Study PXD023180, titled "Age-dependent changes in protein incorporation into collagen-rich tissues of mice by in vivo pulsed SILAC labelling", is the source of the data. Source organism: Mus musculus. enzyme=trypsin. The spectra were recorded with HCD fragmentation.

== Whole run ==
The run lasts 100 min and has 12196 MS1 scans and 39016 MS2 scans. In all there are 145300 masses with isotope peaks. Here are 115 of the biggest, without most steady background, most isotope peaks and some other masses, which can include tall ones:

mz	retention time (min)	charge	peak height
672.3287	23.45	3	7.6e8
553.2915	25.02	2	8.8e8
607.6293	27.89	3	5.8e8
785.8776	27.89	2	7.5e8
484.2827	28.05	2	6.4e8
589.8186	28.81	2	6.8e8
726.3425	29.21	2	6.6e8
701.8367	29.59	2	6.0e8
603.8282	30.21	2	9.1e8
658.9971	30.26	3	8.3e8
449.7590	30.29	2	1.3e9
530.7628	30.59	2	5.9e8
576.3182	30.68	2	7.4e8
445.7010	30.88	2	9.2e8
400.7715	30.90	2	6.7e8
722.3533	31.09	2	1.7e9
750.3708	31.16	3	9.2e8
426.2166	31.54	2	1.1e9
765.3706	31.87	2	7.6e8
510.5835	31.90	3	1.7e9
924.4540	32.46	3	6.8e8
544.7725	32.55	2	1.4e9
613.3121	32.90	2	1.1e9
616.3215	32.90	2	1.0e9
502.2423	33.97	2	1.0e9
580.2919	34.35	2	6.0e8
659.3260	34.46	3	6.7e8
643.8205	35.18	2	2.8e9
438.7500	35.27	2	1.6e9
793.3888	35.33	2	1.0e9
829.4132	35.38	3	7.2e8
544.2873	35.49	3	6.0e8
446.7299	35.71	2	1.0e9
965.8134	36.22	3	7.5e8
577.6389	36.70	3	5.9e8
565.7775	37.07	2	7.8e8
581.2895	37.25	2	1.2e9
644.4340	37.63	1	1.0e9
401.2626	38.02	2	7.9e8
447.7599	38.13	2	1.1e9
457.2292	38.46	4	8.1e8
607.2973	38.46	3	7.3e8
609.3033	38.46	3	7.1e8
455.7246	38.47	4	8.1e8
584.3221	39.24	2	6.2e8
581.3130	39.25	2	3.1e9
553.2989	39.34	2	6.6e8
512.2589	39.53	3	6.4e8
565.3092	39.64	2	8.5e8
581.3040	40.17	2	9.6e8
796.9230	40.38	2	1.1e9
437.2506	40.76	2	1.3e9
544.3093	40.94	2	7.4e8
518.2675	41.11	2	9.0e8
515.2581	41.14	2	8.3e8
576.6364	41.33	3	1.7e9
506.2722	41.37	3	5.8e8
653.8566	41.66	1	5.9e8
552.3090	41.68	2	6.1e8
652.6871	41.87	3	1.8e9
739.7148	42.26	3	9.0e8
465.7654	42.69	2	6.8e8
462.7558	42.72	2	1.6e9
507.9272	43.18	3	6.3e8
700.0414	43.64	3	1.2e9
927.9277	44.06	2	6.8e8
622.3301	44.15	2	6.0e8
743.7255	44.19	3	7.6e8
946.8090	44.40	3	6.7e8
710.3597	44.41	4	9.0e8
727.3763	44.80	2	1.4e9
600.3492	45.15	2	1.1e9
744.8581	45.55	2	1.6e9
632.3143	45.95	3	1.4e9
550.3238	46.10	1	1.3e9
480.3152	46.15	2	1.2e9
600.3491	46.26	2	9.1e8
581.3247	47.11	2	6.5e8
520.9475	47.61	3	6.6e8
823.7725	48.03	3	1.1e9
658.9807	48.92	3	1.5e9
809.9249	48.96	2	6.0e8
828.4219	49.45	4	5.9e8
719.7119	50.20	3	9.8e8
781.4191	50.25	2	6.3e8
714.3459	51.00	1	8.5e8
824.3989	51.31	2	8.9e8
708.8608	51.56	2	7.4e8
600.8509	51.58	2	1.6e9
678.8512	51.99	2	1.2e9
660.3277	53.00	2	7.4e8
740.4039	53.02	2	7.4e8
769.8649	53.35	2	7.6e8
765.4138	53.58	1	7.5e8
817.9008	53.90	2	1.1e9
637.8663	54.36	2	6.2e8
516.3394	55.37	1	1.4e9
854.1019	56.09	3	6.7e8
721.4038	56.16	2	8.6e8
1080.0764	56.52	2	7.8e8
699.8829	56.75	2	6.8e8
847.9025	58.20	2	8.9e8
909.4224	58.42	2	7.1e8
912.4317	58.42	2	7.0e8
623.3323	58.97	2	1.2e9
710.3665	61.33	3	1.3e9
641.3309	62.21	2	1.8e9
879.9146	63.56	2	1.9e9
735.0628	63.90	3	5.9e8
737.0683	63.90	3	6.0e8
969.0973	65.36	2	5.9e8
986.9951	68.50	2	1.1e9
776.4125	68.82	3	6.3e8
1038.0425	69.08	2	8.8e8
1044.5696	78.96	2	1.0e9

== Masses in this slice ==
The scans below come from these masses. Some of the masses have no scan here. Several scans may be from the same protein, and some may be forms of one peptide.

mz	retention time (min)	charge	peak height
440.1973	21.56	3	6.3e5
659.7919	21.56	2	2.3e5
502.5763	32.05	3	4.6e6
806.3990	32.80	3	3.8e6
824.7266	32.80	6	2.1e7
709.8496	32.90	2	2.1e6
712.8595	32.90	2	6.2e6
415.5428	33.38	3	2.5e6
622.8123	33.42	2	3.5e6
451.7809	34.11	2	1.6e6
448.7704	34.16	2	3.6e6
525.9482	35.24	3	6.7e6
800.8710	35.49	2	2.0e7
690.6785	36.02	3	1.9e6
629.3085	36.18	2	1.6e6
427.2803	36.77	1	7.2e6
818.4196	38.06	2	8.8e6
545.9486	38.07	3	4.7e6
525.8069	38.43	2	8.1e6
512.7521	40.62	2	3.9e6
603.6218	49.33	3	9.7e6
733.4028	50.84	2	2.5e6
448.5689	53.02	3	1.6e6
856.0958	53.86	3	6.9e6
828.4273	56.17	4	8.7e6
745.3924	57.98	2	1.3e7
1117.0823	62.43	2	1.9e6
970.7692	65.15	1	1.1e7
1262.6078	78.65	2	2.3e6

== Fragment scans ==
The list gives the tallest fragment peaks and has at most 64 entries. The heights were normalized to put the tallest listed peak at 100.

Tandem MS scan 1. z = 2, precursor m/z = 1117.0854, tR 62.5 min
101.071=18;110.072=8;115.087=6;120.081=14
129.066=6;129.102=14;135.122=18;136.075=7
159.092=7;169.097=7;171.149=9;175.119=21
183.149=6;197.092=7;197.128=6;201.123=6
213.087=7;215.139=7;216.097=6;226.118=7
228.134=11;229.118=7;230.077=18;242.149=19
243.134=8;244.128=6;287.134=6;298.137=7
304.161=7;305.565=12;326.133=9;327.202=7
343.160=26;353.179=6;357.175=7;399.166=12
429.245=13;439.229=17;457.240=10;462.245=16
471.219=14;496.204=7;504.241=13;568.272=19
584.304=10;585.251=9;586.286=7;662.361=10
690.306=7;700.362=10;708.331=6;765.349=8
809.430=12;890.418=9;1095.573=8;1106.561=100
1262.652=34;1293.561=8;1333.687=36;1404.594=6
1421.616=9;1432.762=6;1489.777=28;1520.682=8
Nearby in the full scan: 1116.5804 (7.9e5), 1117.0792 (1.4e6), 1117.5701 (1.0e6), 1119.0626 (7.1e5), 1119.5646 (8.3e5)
Peptide: AGGTGLERGVAGVPAEFSIWTR isolated at M+2 (very high, 99%)
From: Filamin-C (Flnc, Q8VHX6)
Peak assignments:
y1: 175.119
y3: 462.245
y5: 662.361
y6: 809.430
y9: 1106.561
y11: 1262.652
y12: 1333.687
y13: 1432.762
y14: 1489.777
b2: 129.066
b4: 287.134
b6: 457.240
b7: 586.286
b6-H2O: 439.229
b7-H2O: 568.272
a2: 101.071
a6: 429.245
int(PA): 169.097
int(VP): 197.128
int(SI): 201.123
int(LE-CO): 215.139
int(GGT): 216.097
int(GVA): 228.134
int(LE): 243.134
int(PAE): 298.137
int(VAGV): 327.202
imm. F: 120.081
imm. W: 159.092

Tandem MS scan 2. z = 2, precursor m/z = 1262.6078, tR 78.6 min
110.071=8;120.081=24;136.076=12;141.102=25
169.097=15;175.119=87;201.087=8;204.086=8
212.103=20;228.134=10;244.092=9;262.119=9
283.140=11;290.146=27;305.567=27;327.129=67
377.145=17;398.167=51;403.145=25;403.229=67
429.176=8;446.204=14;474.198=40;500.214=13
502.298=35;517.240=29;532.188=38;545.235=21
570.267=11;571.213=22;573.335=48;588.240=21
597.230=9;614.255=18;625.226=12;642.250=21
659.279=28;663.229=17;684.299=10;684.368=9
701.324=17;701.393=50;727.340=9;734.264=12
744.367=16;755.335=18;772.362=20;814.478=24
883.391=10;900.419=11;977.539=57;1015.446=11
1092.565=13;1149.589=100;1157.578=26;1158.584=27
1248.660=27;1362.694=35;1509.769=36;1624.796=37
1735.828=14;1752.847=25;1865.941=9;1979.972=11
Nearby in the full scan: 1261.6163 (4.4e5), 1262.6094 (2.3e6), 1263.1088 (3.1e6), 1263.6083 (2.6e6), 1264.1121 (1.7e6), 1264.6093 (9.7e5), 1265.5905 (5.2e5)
Peptide: APNDFNLQDFNVGDYIQAVLDR (very high, 99%)
From: Glycogen phosphorylase, liver form (Pygl, Q9ET01)
Peak assignments:
y1: 175.119
y2: 290.146
y3: 403.229
y4: 502.298
y5: 573.335
y6: 701.393
y7: 814.478
y8: 977.539
y9: 1092.565
y10: 1149.589
y11: 1248.660
y12: 1362.694
y13: 1509.769
y14: 1624.796
y15: 1752.847
y16: 1865.941
y17: 1979.972
b2: 169.097
b3: 283.140
b4: 398.167
b5: 545.235
b6: 659.279
b7: 772.362
b8: 900.419
b9: 1015.446
y6-NH3: 684.368
y15-NH3: 1735.828
b6-NH3: 642.250
b7-NH3: 755.335
b8-NH3: 883.391
a2: 141.102
a5: 517.240
a7: 744.367
int(PN): 212.103
int(NL): 228.134
int(QD): 244.092
int(FN): 262.119
int(PND): 327.129
int(NDF): 377.145
int(PNDF): 474.198
int(PNDFN): 588.240
int(PNDFNL): 701.324
imm. F: 120.081
imm. Y: 136.076

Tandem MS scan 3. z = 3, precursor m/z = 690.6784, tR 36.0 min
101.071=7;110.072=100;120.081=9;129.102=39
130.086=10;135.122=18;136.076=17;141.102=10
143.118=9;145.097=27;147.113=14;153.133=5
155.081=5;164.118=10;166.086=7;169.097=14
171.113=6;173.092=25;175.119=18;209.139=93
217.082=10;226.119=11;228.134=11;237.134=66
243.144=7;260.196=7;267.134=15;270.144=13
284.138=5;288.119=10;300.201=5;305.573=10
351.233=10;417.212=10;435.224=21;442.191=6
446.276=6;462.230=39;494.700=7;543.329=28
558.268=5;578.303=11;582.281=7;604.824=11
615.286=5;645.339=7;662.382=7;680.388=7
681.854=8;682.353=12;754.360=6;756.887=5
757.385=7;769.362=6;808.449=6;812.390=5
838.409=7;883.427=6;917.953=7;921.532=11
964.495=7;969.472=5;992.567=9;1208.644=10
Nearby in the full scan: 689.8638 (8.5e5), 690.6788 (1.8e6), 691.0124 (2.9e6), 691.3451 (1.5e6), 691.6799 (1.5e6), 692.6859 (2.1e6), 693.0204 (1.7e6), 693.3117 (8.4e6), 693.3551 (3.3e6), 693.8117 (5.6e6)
Peptide: HVSAYGPGLSHGMVNKPATF (very high, 99%)
From: Filamin-C (Flnc, Q8VHX6)
Peak assignments:
y1: 166.086
y2: 267.134
y4: 435.224
y9: 964.495
y15++: 756.887
y16++: 838.409
b2: 237.134
b5: 558.268
b6: 615.286
b8: 769.362
b10: 969.472
b12++: 582.281
b15++: 754.360
y4-H2O: 417.212
a2: 209.139
int(PA-CO): 141.102
int(GL-CO): 143.118
int(AT-CO): 145.097
int(GP): 155.081
int(PA): 169.097
int(GL): 171.113
int(AT): 173.092
int(NK): 243.144
int(PAT): 270.144
imm. H: 110.072
imm. F: 120.081
imm. Y: 136.076
y15++ M+1: 757.385

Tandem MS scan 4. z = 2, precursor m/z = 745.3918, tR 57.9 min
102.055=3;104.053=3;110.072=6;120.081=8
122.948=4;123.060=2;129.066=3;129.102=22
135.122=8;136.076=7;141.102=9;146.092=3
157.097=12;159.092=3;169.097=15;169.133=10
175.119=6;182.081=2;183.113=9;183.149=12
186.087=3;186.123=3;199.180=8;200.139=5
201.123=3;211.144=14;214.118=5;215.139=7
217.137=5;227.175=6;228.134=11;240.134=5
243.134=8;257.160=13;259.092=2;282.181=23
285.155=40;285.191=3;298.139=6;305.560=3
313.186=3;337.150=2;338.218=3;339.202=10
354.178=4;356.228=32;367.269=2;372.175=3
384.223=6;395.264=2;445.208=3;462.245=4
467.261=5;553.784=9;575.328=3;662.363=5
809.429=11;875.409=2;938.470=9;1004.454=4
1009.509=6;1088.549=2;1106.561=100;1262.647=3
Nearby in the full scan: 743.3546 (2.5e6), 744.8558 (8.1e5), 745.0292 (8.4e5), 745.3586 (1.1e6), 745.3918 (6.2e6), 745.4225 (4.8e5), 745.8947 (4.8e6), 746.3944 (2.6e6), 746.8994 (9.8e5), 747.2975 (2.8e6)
Peptide: GVAGVPAEFSIWTR (very high, 99%)
From: Filamin-C (Flnc, Q8VHX6)
Peak assignments:
y1: 175.119
y3: 462.245
y4: 575.328
y5: 662.363
y6: 809.429
y7: 938.470
y8: 1009.509
y9: 1106.561
y9++: 553.784
y11: 1262.647
b2: 157.097
b3: 228.134
b4: 285.155
b5: 384.223
y9-H2O: 1088.549
a2: 129.102
a3: 200.139
a4: 257.160
a5: 356.228
int(AG): 129.066
int(PA-CO): 141.102
int(PA): 169.097
int(SI-H2O): 183.113
int(SI): 201.123
int(PAE): 298.139
int(PAEF): 445.208
imm. E: 102.055
imm. F: 120.081
imm. W: 159.092

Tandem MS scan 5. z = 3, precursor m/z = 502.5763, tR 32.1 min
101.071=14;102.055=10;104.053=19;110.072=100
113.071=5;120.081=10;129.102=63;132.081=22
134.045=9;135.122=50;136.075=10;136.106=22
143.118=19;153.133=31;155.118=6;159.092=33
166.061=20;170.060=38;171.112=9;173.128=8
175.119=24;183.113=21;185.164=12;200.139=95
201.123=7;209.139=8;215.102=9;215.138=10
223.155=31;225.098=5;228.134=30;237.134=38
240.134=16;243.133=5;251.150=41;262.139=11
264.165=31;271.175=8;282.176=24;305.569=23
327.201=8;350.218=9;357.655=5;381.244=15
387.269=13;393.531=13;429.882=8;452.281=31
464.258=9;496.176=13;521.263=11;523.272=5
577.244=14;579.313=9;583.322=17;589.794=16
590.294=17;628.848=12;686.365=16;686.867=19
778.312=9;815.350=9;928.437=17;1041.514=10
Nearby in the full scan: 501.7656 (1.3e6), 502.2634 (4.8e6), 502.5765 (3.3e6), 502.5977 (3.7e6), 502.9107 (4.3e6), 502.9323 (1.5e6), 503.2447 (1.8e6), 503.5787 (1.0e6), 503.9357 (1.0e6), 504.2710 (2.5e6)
Peptide: WLHNEDQMAVEK(+6) (high, 90%)
From: Transaldolase (Taldo1, Q93092)
Peak assignments:
y1: 153.133
y2: 282.176
y3: 381.244
y4: 452.281
y5: 583.322
y1-H2O: 135.122
y1-NH3: 136.106
y2-H2O: 264.165
b6-NH3: 778.312
int(HNED): 496.176
imm. Q: 101.071
imm. E: 102.055
imm. M: 104.053
imm. H: 110.072
imm. W: 159.092

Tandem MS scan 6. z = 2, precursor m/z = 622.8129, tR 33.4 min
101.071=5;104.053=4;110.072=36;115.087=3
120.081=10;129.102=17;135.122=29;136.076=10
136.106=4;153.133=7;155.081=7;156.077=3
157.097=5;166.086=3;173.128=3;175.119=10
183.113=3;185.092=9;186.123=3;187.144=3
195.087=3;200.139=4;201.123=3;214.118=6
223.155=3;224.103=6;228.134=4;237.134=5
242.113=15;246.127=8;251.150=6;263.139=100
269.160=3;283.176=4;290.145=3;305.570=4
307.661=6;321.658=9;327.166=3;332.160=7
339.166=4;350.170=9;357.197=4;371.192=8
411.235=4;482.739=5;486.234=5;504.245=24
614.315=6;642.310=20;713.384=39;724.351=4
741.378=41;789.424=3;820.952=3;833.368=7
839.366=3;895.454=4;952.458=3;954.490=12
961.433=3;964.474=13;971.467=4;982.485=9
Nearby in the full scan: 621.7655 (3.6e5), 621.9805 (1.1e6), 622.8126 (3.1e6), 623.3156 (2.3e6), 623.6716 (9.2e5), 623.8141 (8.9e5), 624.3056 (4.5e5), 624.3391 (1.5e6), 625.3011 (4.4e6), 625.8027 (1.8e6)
Peptide: YRGQHVPGSPF (very high, 99%)
From: Filamin-C (Flnc, Q8VHX6)
Peak assignments:
y1: 166.086
y2: 263.139
y3: 350.170
y5: 504.245
b5: 642.310
b5++: 321.658
b6: 741.378
b6++: 371.192
b8: 895.454
b9: 982.485
y3-H2O: 332.160
y5-H2O: 486.234
b6-NH3: 724.351
b9-H2O: 964.474
b9-H2O++: 482.739
a5: 614.315
a6: 713.384
a9: 954.490
int(PG): 155.081
int(SP-CO): 157.097
int(SP): 185.092
int(PGS-H2O): 224.103
int(HV): 237.134
int(PGS): 242.113
int(PGSP): 339.166
imm. Q: 101.071
imm. H: 110.072
imm. F: 120.081
imm. Y: 136.076

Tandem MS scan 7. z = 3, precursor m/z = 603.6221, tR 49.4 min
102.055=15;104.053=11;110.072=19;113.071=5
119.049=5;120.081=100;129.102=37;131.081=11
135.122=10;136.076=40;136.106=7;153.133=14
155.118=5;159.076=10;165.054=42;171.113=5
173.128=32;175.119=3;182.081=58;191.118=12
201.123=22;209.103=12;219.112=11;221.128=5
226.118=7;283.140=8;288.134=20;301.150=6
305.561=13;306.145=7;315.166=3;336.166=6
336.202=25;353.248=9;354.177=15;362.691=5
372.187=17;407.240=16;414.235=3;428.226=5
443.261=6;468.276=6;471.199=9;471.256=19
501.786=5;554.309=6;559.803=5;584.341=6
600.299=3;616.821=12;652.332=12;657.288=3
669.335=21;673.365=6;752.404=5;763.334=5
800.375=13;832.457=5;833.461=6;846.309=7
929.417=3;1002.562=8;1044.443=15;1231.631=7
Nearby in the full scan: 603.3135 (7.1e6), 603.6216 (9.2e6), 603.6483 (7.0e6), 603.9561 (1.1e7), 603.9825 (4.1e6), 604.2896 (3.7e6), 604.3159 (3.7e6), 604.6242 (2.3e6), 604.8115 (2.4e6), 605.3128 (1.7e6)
Peptide: VVHAFDMEDLGDKAVY (very high, 99%)
From: CDGSH iron-sulfur domain-containing protein 1 (Cisd1, Q91WS0)
Peak assignments:
y1: 182.081
y6: 652.332
b3: 336.202
b4: 407.240
b5: 554.309
b6: 669.335
b7: 800.375
b8: 929.417
b9: 1044.443
int(GDK): 301.150
int(DKA): 315.166
int(GDKA): 372.187
int(LGDK): 414.235
int(HAFD): 471.199
imm. E: 102.055
imm. M: 104.053
imm. H: 110.072
imm. F: 120.081
imm. Y: 136.076

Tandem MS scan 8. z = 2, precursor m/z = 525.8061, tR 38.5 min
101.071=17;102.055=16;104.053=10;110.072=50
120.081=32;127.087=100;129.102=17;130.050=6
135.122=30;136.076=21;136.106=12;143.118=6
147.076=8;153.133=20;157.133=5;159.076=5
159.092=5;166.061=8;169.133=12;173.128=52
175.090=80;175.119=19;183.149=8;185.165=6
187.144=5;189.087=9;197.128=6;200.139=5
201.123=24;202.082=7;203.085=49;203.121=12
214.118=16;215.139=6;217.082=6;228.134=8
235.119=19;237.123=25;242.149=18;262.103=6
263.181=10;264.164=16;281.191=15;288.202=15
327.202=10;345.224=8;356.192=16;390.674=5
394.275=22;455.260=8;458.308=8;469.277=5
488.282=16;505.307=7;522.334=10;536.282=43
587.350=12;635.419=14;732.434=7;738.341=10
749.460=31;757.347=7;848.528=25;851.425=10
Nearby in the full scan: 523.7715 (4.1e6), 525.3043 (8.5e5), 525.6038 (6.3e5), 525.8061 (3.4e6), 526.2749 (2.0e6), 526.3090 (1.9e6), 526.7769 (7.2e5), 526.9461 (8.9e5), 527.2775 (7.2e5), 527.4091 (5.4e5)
Peptide: AMVNLQIQK(+6) (very high, 99%)
From: CDGSH iron-sulfur domain-containing protein 1 (Cisd1, Q91WS0)
Peak assignments:
y1: 153.133
y2: 281.191
y3: 394.275
y4: 522.334
y5: 635.419
y6: 749.460
y7: 848.528
b2: 203.085
y1-H2O: 135.122
y1-NH3: 136.106
y2-H2O: 263.181
y2-NH3: 264.164
y4-NH3: 505.307
y6-NH3: 732.434
a2: 175.090
int(VNL): 327.202
int(NLQ): 356.192
int(VNLQ): 455.260
int(NLQI): 469.277
imm. Q: 101.071
imm. M: 104.053

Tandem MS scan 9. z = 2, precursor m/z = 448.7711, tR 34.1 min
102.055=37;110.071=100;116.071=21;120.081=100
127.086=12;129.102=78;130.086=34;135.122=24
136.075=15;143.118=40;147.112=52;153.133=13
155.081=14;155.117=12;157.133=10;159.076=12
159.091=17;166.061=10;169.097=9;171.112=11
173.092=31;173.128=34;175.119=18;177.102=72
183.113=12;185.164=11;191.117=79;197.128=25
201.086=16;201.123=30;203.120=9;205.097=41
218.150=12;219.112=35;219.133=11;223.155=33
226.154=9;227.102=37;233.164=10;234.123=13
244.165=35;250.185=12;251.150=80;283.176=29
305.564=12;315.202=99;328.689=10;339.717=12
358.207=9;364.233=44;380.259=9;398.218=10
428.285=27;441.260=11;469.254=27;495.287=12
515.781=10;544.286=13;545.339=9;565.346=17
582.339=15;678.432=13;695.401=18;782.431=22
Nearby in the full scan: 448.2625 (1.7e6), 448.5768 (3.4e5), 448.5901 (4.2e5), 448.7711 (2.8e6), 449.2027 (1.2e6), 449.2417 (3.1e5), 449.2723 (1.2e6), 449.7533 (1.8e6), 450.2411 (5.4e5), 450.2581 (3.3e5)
Peptide: AFLHIPAK (very high, 99%)
From: Nidogen-1 (Nid1, P10493)
Peak assignments:
y1: 147.112
y2: 218.150
y3: 315.202
y4: 428.285
y5: 565.346
y5++: 283.176
y6: 678.432
y6++: 339.717
b2: 219.112
b4: 469.254
b5: 582.339
y1-H2O: 129.102
y1-NH3: 130.086
y2-NH3: 201.123
a2: 191.117
a4: 441.260
int(LHI): 364.233
int(FLH): 398.218
imm. H: 110.071
imm. F: 120.081

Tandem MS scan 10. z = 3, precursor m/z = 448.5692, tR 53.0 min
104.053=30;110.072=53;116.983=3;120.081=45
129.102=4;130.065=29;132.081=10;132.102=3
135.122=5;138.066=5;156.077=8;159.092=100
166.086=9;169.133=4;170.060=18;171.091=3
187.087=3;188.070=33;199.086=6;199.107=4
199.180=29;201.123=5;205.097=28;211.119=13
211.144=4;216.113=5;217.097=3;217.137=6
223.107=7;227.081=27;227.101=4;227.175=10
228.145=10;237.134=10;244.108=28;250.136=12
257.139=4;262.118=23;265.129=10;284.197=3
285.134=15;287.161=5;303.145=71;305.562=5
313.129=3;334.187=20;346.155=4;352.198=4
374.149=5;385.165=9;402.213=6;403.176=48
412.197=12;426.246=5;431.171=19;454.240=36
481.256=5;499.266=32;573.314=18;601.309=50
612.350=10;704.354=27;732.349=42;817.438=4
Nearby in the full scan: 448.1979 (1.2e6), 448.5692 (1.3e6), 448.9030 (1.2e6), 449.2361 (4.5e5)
Peptide: ARPEFMLPVHF (very high, 99%)
From: Glycogen phosphorylase, liver form (Pygl, Q9ET01)
Peak assignments:
y1: 166.086
y2: 303.145
y3: 402.213
y4: 499.266
y4++: 250.136
y5: 612.350
b2: 228.145
b4: 454.240
b5: 601.309
b6: 732.349
y2-H2O: 285.134
y4-H2O: 481.256
b2-NH3: 211.119
a4: 426.246
a5: 573.314
a6: 704.354
int(PVH): 334.187
imm. M: 104.053
imm. H: 110.072
imm. F: 120.081

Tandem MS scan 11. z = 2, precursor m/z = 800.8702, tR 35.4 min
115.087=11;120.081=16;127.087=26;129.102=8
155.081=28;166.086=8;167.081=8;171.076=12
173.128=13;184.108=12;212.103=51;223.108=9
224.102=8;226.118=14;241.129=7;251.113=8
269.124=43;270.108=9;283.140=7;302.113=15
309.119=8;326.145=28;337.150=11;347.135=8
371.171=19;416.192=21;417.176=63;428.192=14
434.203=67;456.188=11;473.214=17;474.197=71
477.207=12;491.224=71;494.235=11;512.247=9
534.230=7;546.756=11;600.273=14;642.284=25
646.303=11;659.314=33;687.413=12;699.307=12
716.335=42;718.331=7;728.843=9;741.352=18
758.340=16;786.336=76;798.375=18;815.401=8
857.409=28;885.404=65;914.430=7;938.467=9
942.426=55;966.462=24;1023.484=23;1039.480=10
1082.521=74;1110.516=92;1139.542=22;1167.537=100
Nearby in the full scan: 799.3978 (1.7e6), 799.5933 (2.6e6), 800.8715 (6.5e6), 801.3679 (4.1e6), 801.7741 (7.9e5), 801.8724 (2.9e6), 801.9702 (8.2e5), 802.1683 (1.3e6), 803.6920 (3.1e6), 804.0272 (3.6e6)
Peptide: unknown

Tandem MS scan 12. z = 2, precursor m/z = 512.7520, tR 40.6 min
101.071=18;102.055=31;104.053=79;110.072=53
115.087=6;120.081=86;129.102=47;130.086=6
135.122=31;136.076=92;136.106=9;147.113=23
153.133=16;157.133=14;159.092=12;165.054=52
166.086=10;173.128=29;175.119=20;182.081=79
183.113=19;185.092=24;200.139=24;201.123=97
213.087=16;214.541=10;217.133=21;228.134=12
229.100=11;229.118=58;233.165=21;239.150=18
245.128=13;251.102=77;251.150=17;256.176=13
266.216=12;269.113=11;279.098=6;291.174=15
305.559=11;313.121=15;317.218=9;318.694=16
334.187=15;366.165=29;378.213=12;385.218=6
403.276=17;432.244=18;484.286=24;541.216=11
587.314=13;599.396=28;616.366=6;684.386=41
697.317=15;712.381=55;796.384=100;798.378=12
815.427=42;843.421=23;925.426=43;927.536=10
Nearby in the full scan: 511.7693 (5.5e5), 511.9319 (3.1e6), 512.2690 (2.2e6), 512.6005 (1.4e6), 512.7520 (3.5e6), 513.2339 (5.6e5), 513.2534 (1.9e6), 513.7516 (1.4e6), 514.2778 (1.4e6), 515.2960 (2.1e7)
Peptide: VEVRPMMY (very high, 99%)
From: Dihydrolipoyllysine-residue succinyltransferase component of 2-oxoglutarate dehydrogenase complex, mitochondrial (Dlst, Q9D2G2)
Peak assignments:
y1: 182.081
y2: 313.121
y4: 541.216
y5: 697.317
y6: 796.384
y7: 925.426
b2: 229.118
b4: 484.286
b5++: 291.174
b6: 712.381
b7: 843.421
a2: 201.123
a6: 684.386
a7: 815.427
int(EVR): 385.218
imm. E: 102.055
imm. M: 104.053
imm. Y: 136.076

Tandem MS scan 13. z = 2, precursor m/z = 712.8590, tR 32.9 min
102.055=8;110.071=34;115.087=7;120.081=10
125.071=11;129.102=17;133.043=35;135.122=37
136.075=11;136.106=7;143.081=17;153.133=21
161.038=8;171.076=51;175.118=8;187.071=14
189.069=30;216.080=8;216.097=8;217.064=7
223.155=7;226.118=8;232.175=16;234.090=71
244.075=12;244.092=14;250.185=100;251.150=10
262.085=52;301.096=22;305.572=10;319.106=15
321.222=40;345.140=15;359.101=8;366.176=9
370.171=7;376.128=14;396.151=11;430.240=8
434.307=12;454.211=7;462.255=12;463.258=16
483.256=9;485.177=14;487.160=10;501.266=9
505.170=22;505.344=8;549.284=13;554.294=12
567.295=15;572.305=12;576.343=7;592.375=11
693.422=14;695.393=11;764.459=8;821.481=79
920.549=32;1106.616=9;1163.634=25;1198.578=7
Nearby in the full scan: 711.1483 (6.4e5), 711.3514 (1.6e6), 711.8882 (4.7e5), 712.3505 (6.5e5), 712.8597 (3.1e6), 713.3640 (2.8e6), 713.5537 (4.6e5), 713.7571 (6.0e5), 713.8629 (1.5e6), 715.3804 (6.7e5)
Peptide: C(cam)TGGEVGATSALAPK(+6) (very high, 99%)
From: Large ribosomal subunit protein uL11 (Rpl12, P35979)
Peak assignments:
y1: 153.133
y2: 250.185
y3: 321.222
y4: 434.307
y5: 505.344
y6: 592.375
y7: 693.422
y8: 764.459
y9: 821.481
y10: 920.549
y12: 1106.616
y13: 1163.634
b2: 262.085
b3: 319.106
b4: 376.128
b5: 505.170
y1-H2O: 135.122
y1-NH3: 136.106
y2-H2O: 232.175
b2-H2O: 244.075
b3-H2O: 301.096
b5-H2O: 487.160
a1: 133.043
a2: 234.090
int(GE): 187.071
int(TGG): 216.097
int(GGE): 244.092
int(TGGE): 345.140
imm. E: 102.055

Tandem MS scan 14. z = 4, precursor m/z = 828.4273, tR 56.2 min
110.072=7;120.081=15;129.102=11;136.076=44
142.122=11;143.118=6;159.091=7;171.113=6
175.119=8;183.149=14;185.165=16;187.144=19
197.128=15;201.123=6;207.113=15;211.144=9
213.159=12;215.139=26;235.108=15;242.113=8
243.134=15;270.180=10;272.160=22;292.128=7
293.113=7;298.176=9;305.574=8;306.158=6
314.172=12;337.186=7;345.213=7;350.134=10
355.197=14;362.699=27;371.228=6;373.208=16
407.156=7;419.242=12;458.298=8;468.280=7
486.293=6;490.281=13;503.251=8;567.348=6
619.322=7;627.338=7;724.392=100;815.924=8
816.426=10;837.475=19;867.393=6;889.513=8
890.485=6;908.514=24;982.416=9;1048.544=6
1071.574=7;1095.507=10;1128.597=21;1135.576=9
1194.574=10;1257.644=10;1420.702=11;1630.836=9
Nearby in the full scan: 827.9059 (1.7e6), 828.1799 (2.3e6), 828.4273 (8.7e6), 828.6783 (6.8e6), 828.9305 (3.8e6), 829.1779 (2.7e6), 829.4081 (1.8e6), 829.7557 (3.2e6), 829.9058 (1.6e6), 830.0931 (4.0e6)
Peptide: VVAEPVELAQEFRKFDLNSPWEAFPAYR isolated at M+2 (very low, 25%)
From: NADH dehydrogenase [ubiquinone] iron-sulfur protein 3, mitochondrial (Ndufs3, Q9DCT2), if the peptide is right
Peak assignments:
y1: 175.119
y6++: 362.699
b3: 270.180
b7: 724.392
b8: 837.475
b9: 908.514
b20++: 1135.576
b9-H2O: 890.485
int(ELA): 314.172
imm. F: 120.081
imm. Y: 136.076
imm. W: 159.091

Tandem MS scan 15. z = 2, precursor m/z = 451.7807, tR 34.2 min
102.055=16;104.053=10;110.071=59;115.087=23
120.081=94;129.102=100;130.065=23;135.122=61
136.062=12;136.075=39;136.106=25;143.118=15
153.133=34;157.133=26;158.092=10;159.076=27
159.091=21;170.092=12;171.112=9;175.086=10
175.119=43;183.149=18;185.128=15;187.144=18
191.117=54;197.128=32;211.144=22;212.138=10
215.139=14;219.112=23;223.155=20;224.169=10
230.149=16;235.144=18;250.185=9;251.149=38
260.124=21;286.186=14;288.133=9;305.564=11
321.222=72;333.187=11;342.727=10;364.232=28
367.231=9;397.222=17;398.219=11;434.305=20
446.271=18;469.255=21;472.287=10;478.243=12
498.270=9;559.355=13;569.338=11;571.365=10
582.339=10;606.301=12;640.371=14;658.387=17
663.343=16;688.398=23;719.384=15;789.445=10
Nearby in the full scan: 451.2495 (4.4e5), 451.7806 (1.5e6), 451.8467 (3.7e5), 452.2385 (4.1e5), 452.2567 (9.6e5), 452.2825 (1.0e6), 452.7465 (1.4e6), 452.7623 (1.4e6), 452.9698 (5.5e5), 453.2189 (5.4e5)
Compared with scan 9, this peptide measures about 6.02 Da heavier. Shared peaks include scan 9's b2, b4 and b5. Moved by the same mass: scan 9's y1 to 153.133, y2 to 224.169, y3 to 321.222, y4 to 434.305, y5 to 571.365.
Peptide: AFLHIPAK(+6) (very high, 99%)
From: Nidogen-1 (Nid1, P10493)
Peak assignments:
y1: 153.133
y2: 224.169
y3: 321.222
y4: 434.305
y5: 571.365
y5++: 286.186
y6++: 342.727
b2: 219.112
b4: 469.255
b5: 582.339
y1-H2O: 135.122
y1-NH3: 136.106
a2: 191.117
int(LHI): 364.232
int(FLH): 398.219
imm. H: 110.071
imm. F: 120.081

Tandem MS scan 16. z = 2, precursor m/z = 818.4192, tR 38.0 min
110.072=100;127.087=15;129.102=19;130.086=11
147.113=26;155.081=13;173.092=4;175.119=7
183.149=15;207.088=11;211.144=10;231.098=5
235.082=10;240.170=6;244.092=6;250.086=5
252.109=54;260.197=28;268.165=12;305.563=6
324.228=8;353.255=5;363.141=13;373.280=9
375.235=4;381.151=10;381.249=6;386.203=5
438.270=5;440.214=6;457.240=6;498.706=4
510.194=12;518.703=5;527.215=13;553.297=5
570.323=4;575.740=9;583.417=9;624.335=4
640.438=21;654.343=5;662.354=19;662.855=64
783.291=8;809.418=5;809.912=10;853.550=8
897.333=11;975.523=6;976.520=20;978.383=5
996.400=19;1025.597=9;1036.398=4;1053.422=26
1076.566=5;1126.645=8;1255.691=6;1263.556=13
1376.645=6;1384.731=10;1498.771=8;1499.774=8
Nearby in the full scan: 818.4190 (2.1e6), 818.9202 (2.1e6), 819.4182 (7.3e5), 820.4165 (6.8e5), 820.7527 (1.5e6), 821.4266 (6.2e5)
Peptide: HNEETGDNVGPLIIK (very high, 99%)
From: CDGSH iron-sulfur domain-containing protein 1 (Cisd1, Q91WS0)
Peak assignments:
y1: 147.113
y2: 260.197
y3: 373.280
y5: 583.417
y6: 640.438
y8: 853.550
y10: 1025.597
y11: 1126.645
y12: 1255.691
y13: 1384.731
y14: 1498.771
b2: 252.109
b3: 381.151
b4: 510.194
b7: 783.291
b8: 897.333
b9: 996.400
b9++: 498.706
b10: 1053.422
b10++: 527.215
b11++: 575.740
b12: 1263.556
b13: 1376.645
y1-H2O: 129.102
y1-NH3: 130.086
b2-NH3: 235.082
b3-H2O: 363.141
b9-H2O: 978.383
b10-NH3: 1036.398
b10-NH3++: 518.703
prec-H2O++: 809.418
prec-NH3++: 809.912
int(GP-CO): 127.087
int(GP): 155.081
int(PL-CO): 183.149
int(PL): 211.144
int(ET): 231.098
int(NE): 244.092
int(GPL): 268.165
int(PLI): 324.228
int(GPLI): 381.249
imm. H: 110.072
y14 M+1: 1499.774

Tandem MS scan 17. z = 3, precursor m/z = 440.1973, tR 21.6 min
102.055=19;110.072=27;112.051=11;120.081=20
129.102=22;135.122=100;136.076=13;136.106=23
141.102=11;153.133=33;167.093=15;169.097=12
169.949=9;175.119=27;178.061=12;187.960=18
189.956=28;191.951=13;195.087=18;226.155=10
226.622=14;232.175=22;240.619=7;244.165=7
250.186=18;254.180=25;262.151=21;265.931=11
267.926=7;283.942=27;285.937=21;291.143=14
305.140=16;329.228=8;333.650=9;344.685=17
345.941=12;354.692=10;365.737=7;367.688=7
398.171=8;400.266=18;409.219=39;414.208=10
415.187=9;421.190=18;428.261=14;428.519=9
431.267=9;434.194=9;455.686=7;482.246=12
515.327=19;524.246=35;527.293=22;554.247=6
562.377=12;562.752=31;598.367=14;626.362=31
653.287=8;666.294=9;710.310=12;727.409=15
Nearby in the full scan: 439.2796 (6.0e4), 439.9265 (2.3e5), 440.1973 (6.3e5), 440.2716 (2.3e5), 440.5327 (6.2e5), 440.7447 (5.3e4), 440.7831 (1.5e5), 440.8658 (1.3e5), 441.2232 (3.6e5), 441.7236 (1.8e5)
Peptide: GHREEGEDFSR (very high, 99%)
From: Histidine rich calcium binding protein (Hrc, G5E8J6)
Peak assignments:
y1: 175.119
y2: 262.151
y3: 409.219
y4: 524.246
y5: 653.287
y6: 710.310
y9++: 562.752
y10+++: 421.190
b2: 195.087
b4++: 240.619
b5++: 305.140
b6: 666.294
b6++: 333.650
b7++: 398.171
b8++: 455.686
a2: 167.093
prec-H2O+++: 434.194
imm. E: 102.055
imm. H: 110.072
imm. F: 120.081

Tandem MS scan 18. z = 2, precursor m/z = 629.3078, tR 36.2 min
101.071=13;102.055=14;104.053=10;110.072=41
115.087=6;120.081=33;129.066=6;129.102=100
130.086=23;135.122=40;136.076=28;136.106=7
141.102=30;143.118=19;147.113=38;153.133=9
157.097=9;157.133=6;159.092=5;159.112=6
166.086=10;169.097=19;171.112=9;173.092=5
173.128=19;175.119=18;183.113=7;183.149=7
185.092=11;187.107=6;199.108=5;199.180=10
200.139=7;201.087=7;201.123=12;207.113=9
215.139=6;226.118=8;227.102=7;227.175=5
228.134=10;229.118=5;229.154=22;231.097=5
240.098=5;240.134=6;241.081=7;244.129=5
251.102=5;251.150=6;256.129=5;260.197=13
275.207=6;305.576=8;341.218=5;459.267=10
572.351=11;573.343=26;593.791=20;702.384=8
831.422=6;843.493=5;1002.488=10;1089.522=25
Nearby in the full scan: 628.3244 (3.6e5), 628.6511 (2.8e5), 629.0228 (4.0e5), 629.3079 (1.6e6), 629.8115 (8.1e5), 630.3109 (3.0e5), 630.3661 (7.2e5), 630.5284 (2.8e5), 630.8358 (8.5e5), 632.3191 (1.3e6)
Peptide: APSGNEEPCLLK (very high, 99%)
From: Filamin-C (Flnc, Q8VHX6)
Peak assignments:
y1: 147.113
y2: 260.197
y5: 573.343
y6: 702.384
y7: 831.422
y9: 1002.488
y10: 1089.522
y11++: 593.791
b2: 169.097
b3: 256.129
y1-H2O: 129.102
y1-NH3: 130.086
y4-NH3: 459.267
a2: 141.102
a3: 228.134
imm. E: 102.055

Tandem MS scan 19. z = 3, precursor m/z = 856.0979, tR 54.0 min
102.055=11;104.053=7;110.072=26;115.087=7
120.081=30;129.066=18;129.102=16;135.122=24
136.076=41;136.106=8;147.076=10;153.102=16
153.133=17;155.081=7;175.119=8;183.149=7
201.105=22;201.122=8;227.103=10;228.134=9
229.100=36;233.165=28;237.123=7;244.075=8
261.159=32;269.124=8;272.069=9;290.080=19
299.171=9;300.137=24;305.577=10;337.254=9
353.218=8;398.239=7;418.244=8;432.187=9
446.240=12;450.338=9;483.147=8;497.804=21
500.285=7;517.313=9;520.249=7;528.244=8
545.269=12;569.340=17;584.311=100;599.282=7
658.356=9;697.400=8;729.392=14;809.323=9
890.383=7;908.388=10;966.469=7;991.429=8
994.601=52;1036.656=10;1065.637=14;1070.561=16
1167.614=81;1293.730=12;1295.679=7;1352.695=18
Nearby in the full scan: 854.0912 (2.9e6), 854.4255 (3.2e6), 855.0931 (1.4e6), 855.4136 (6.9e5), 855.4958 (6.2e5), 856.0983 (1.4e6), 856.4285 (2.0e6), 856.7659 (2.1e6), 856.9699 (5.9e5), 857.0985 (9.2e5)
Peptide: EC(cam)PEGHVVTYTPMAPGNYLIAIK(+6) (high, 90%)
From: Filamin-C (Flnc, Q8VHX6)
Peak assignments:
y1: 153.133
y3: 337.254
y4: 450.338
y9: 994.601
y9++: 497.804
y10: 1065.637
y12: 1293.730
b2: 290.080
b7: 809.323
b8: 908.388
y1-H2O: 135.122
y1-NH3: 136.106
b2-H2O: 272.069
b8-H2O: 890.383
b9-H2O: 991.429
a1: 102.055
int(PGN): 269.124
int(PMA): 300.137
int(PGNY): 432.187
int(PEGHV): 520.249
int(PGNYL): 545.269
int(PGNYLI): 658.356
imm. M: 104.053
imm. H: 110.072
imm. Y: 136.076

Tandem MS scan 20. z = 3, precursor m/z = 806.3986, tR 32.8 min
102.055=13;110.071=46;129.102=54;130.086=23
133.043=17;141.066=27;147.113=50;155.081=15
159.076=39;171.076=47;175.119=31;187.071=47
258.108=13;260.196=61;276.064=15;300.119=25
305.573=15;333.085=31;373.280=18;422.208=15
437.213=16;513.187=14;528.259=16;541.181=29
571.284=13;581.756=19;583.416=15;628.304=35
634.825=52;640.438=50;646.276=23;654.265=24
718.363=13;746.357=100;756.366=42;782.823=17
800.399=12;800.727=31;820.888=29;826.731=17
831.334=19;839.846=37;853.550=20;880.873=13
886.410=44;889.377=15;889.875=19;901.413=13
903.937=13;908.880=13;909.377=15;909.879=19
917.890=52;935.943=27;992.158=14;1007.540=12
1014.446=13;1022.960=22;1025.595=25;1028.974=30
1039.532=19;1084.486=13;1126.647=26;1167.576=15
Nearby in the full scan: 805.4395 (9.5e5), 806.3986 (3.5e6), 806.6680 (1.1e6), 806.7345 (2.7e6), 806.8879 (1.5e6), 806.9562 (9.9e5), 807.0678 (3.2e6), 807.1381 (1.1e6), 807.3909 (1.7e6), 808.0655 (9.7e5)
Compared with scan 16, the neutral mass is about 781.35 Da heavier. Shared peaks include scan 16's y1, y2, y3, y5, y6, y8, y10 and y11. Moved by the same mass, divided by the ion's charge: scan 16's b9++ to 889.377 (b16++ here), b10++ to 917.890 (b17++ here).
Peptide: C(cam)DGAHIKHNEETGDNVGPLIIK (very high, 99%)
From: CDGSH iron-sulfur domain-containing protein 1 (Cisd1, Q91WS0)
Peak assignments:
y1: 147.113
y2: 260.196
y3: 373.280
y5: 583.416
y6: 640.438
y8: 853.550
y10: 1025.595
y11: 1126.647
y18++: 1007.540
b2: 276.064
b3: 333.085
b5: 541.181
b6: 654.265
b10++: 581.756
b11++: 646.276
b14++: 782.823
b15++: 839.846
b16++: 889.377
b17++: 917.890
b19++: 1022.960
y1-H2O: 129.102
y1-NH3: 130.086
b8-H2O: 901.413
b15-NH3++: 831.334
b16-NH3++: 880.873
b17-H2O++: 908.880
b17-NH3++: 909.377
b19-NH3++: 1014.446
a1: 133.043
a5: 513.187
prec-H2O+++: 800.399
prec-NH3+++: 800.727
int(TG-H2O): 141.066
int(GP): 155.081
int(TG): 159.076
imm. E: 102.055
imm. H: 110.071
b16++ M+1: 889.875
b17-NH3++ M+1: 909.879

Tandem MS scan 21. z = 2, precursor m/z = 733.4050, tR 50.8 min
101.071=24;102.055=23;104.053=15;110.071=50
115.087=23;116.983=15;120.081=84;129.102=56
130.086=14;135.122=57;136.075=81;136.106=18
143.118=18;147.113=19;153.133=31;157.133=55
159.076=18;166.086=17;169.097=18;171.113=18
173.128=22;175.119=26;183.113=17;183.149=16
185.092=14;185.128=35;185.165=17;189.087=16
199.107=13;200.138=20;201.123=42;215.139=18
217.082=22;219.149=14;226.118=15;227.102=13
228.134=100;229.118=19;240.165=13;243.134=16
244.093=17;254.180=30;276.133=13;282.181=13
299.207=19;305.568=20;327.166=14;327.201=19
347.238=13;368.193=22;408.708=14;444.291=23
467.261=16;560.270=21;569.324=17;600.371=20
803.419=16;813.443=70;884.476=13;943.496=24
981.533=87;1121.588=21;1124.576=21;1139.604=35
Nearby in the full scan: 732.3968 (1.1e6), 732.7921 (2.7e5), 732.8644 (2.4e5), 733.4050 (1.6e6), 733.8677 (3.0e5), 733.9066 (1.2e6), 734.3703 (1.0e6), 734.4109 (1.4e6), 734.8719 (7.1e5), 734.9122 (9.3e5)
Peptide: GGLVGTPAPFSIDTK(+6) (very high, 99%)
From: Filamin-C (Flnc, Q8VHX6)
Peak assignments:
y1: 153.133
y2: 254.180
y5: 569.324
y7: 813.443
y8: 884.476
y9: 981.533
y11: 1139.604
b3: 228.134
b4: 327.201
y1-H2O: 135.122
y1-NH3: 136.106
y11-H2O: 1121.588
b6-H2O: 467.261
a3: 200.138
a4: 299.207
int(GTPA): 327.166
int(PFSID): 560.270
imm. F: 120.081

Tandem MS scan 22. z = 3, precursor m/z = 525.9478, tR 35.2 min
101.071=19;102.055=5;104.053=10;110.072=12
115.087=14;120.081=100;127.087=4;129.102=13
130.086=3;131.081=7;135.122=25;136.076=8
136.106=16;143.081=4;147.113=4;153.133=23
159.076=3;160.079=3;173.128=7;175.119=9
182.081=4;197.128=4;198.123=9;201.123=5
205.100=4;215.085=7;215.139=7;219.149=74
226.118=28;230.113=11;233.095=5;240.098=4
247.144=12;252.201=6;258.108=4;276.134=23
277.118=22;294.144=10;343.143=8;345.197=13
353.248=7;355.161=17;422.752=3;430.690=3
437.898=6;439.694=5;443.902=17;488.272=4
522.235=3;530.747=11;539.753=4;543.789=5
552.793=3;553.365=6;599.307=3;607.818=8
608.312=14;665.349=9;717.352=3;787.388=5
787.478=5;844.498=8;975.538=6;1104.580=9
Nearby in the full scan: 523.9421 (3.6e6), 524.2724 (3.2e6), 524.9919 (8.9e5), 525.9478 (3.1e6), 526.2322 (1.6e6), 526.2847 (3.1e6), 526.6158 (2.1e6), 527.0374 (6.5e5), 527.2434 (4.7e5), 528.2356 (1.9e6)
Peptide: FVPQEMGPHTVTVK(+6) (very high, 99%)
From: Filamin-C (Flnc, Q8VHX6)
Peak assignments:
y1: 153.133
y2: 252.201
y3: 353.248
y5: 553.365
y7: 787.478
y8: 844.498
y8++: 422.752
y9: 975.538
y9++: 488.272
y10: 1104.580
y10++: 552.793
y12++: 665.349
y12+++: 443.902
b2: 247.144
y1-H2O: 135.122
y1-NH3: 136.106
y10-H2O++: 543.789
y11-H2O++: 607.818
y11-NH3++: 608.312
a2: 219.149
int(TV-CO): 173.128
int(VP): 197.128
int(PQ-CO): 198.123
int(TV): 201.123
int(PQ): 226.118
int(QE-CO): 230.113
int(QE-H2O): 240.098
int(QE): 258.108
int(PQE): 355.161
imm. Q: 101.071
imm. E: 102.055
imm. M: 104.053
imm. H: 110.072
imm. F: 120.081

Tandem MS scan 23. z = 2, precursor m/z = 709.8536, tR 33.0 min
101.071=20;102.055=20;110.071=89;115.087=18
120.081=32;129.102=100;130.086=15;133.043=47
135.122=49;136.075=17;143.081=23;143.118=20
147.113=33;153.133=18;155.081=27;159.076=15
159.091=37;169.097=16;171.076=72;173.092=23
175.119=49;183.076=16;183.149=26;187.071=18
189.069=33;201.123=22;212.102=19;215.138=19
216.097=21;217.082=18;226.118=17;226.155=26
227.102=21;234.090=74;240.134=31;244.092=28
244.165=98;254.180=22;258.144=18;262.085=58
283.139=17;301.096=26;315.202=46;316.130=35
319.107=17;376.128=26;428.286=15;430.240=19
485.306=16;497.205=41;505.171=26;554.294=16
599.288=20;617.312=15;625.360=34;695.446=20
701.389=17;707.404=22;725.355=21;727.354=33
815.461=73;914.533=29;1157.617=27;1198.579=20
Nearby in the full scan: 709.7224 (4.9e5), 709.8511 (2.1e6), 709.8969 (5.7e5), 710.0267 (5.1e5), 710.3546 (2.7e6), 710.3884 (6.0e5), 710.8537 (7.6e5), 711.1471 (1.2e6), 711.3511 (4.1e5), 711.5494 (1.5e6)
Against scan 13, this peptide measures about 6.01 Da lighter. Recurring here: that scan's b2, b3, b4 and b5. Moved by the same mass: that scan's y4 to 428.286, y9 to 815.461, y10 to 914.533, y13 to 1157.617.
Peptide: C(cam)TGGEVGATSALAPK (very high, 99%)
From: Large ribosomal subunit protein uL11 (Rpl12, P35979)
Peak assignments:
y1: 147.113
y2: 244.165
y3: 315.202
y4: 428.286
y9: 815.461
y10: 914.533
y13: 1157.617
b2: 262.085
b3: 319.107
b4: 376.128
b5: 505.171
y1-H2O: 129.102
y1-NH3: 130.086
y2-H2O: 226.155
b3-H2O: 301.096
a1: 133.043
a2: 234.090
int(TGG): 216.097
int(GGE): 244.092
imm. E: 102.055

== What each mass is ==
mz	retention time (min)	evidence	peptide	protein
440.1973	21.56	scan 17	GHREEGEDFSR	Hrc
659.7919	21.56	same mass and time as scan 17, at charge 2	GHREEGEDFSR	Hrc
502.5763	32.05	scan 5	WLHNEDQMAVEK(+6)	Taldo1
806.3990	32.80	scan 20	C(cam)DGAHIKHNEETGDNVGPLIIK	Cisd1
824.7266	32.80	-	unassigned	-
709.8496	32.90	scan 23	C(cam)TGGEVGATSALAPK	Rpl12
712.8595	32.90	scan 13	C(cam)TGGEVGATSALAPK(+6)	Rpl12
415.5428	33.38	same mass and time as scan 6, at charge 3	YRGQHVPGSPF	Flnc
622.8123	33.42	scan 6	YRGQHVPGSPF	Flnc
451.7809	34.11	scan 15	AFLHIPAK(+6)	Nid1
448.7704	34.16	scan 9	AFLHIPAK	Nid1
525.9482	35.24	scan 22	FVPQEMGPHTVTVK(+6)	Flnc
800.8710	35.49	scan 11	unassigned	-
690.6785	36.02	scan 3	HVSAYGPGLSHGMVNKPATF	Flnc
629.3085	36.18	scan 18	APSGNEEPCLLK	Flnc
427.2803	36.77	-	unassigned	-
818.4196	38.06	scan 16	HNEETGDNVGPLIIK	Cisd1
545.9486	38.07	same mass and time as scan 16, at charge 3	HNEETGDNVGPLIIK	Cisd1
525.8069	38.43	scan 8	AMVNLQIQK(+6)	Cisd1
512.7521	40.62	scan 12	VEVRPMMY	Dlst
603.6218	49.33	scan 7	VVHAFDMEDLGDKAVY	Cisd1
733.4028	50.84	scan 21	GGLVGTPAPFSIDTK(+6)	Flnc
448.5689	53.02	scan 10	ARPEFMLPVHF	Pygl
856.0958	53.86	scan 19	EC(cam)PEGHVVTYTPMAPGNYLIAIK(+6)	Flnc
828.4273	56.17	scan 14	VVAEPVELAQEFRKFDLNSPWEAFPAYR isolated at M+2 (only a guess)	Ndufs3, if the peptide is right
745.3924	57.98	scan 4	GVAGVPAEFSIWTR	Flnc
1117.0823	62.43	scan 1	AGGTGLERGVAGVPAEFSIWTR isolated at M+2	Flnc
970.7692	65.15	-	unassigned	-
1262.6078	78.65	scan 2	APNDFNLQDFNVGDYIQAVLDR	Pygl

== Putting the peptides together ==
- Scans 1, 3, 4, 6, 18, 19, 21 and 22: 8 peptides of Filamin-C (Flnc, Q8VHX6). These scans cover residues 1075-1089, 1862-1881, 1984-1995, 2279-2303, 2320-2341 and 2555-2577 of its 2726 residues.
- Scans 2 and 10: 2 peptides of Glycogen phosphorylase, liver form (Pygl, Q9ET01). These scans cover residues 193-203 and 249-270 of its 850 residues.
- Scans 7, 8, 16 and 20: 4 peptides of CDGSH iron-sulfur domain-containing protein 1 (Cisd1, Q91WS0). These scans cover residues 43-51, 56-71 and 83-104 of its 108 residues.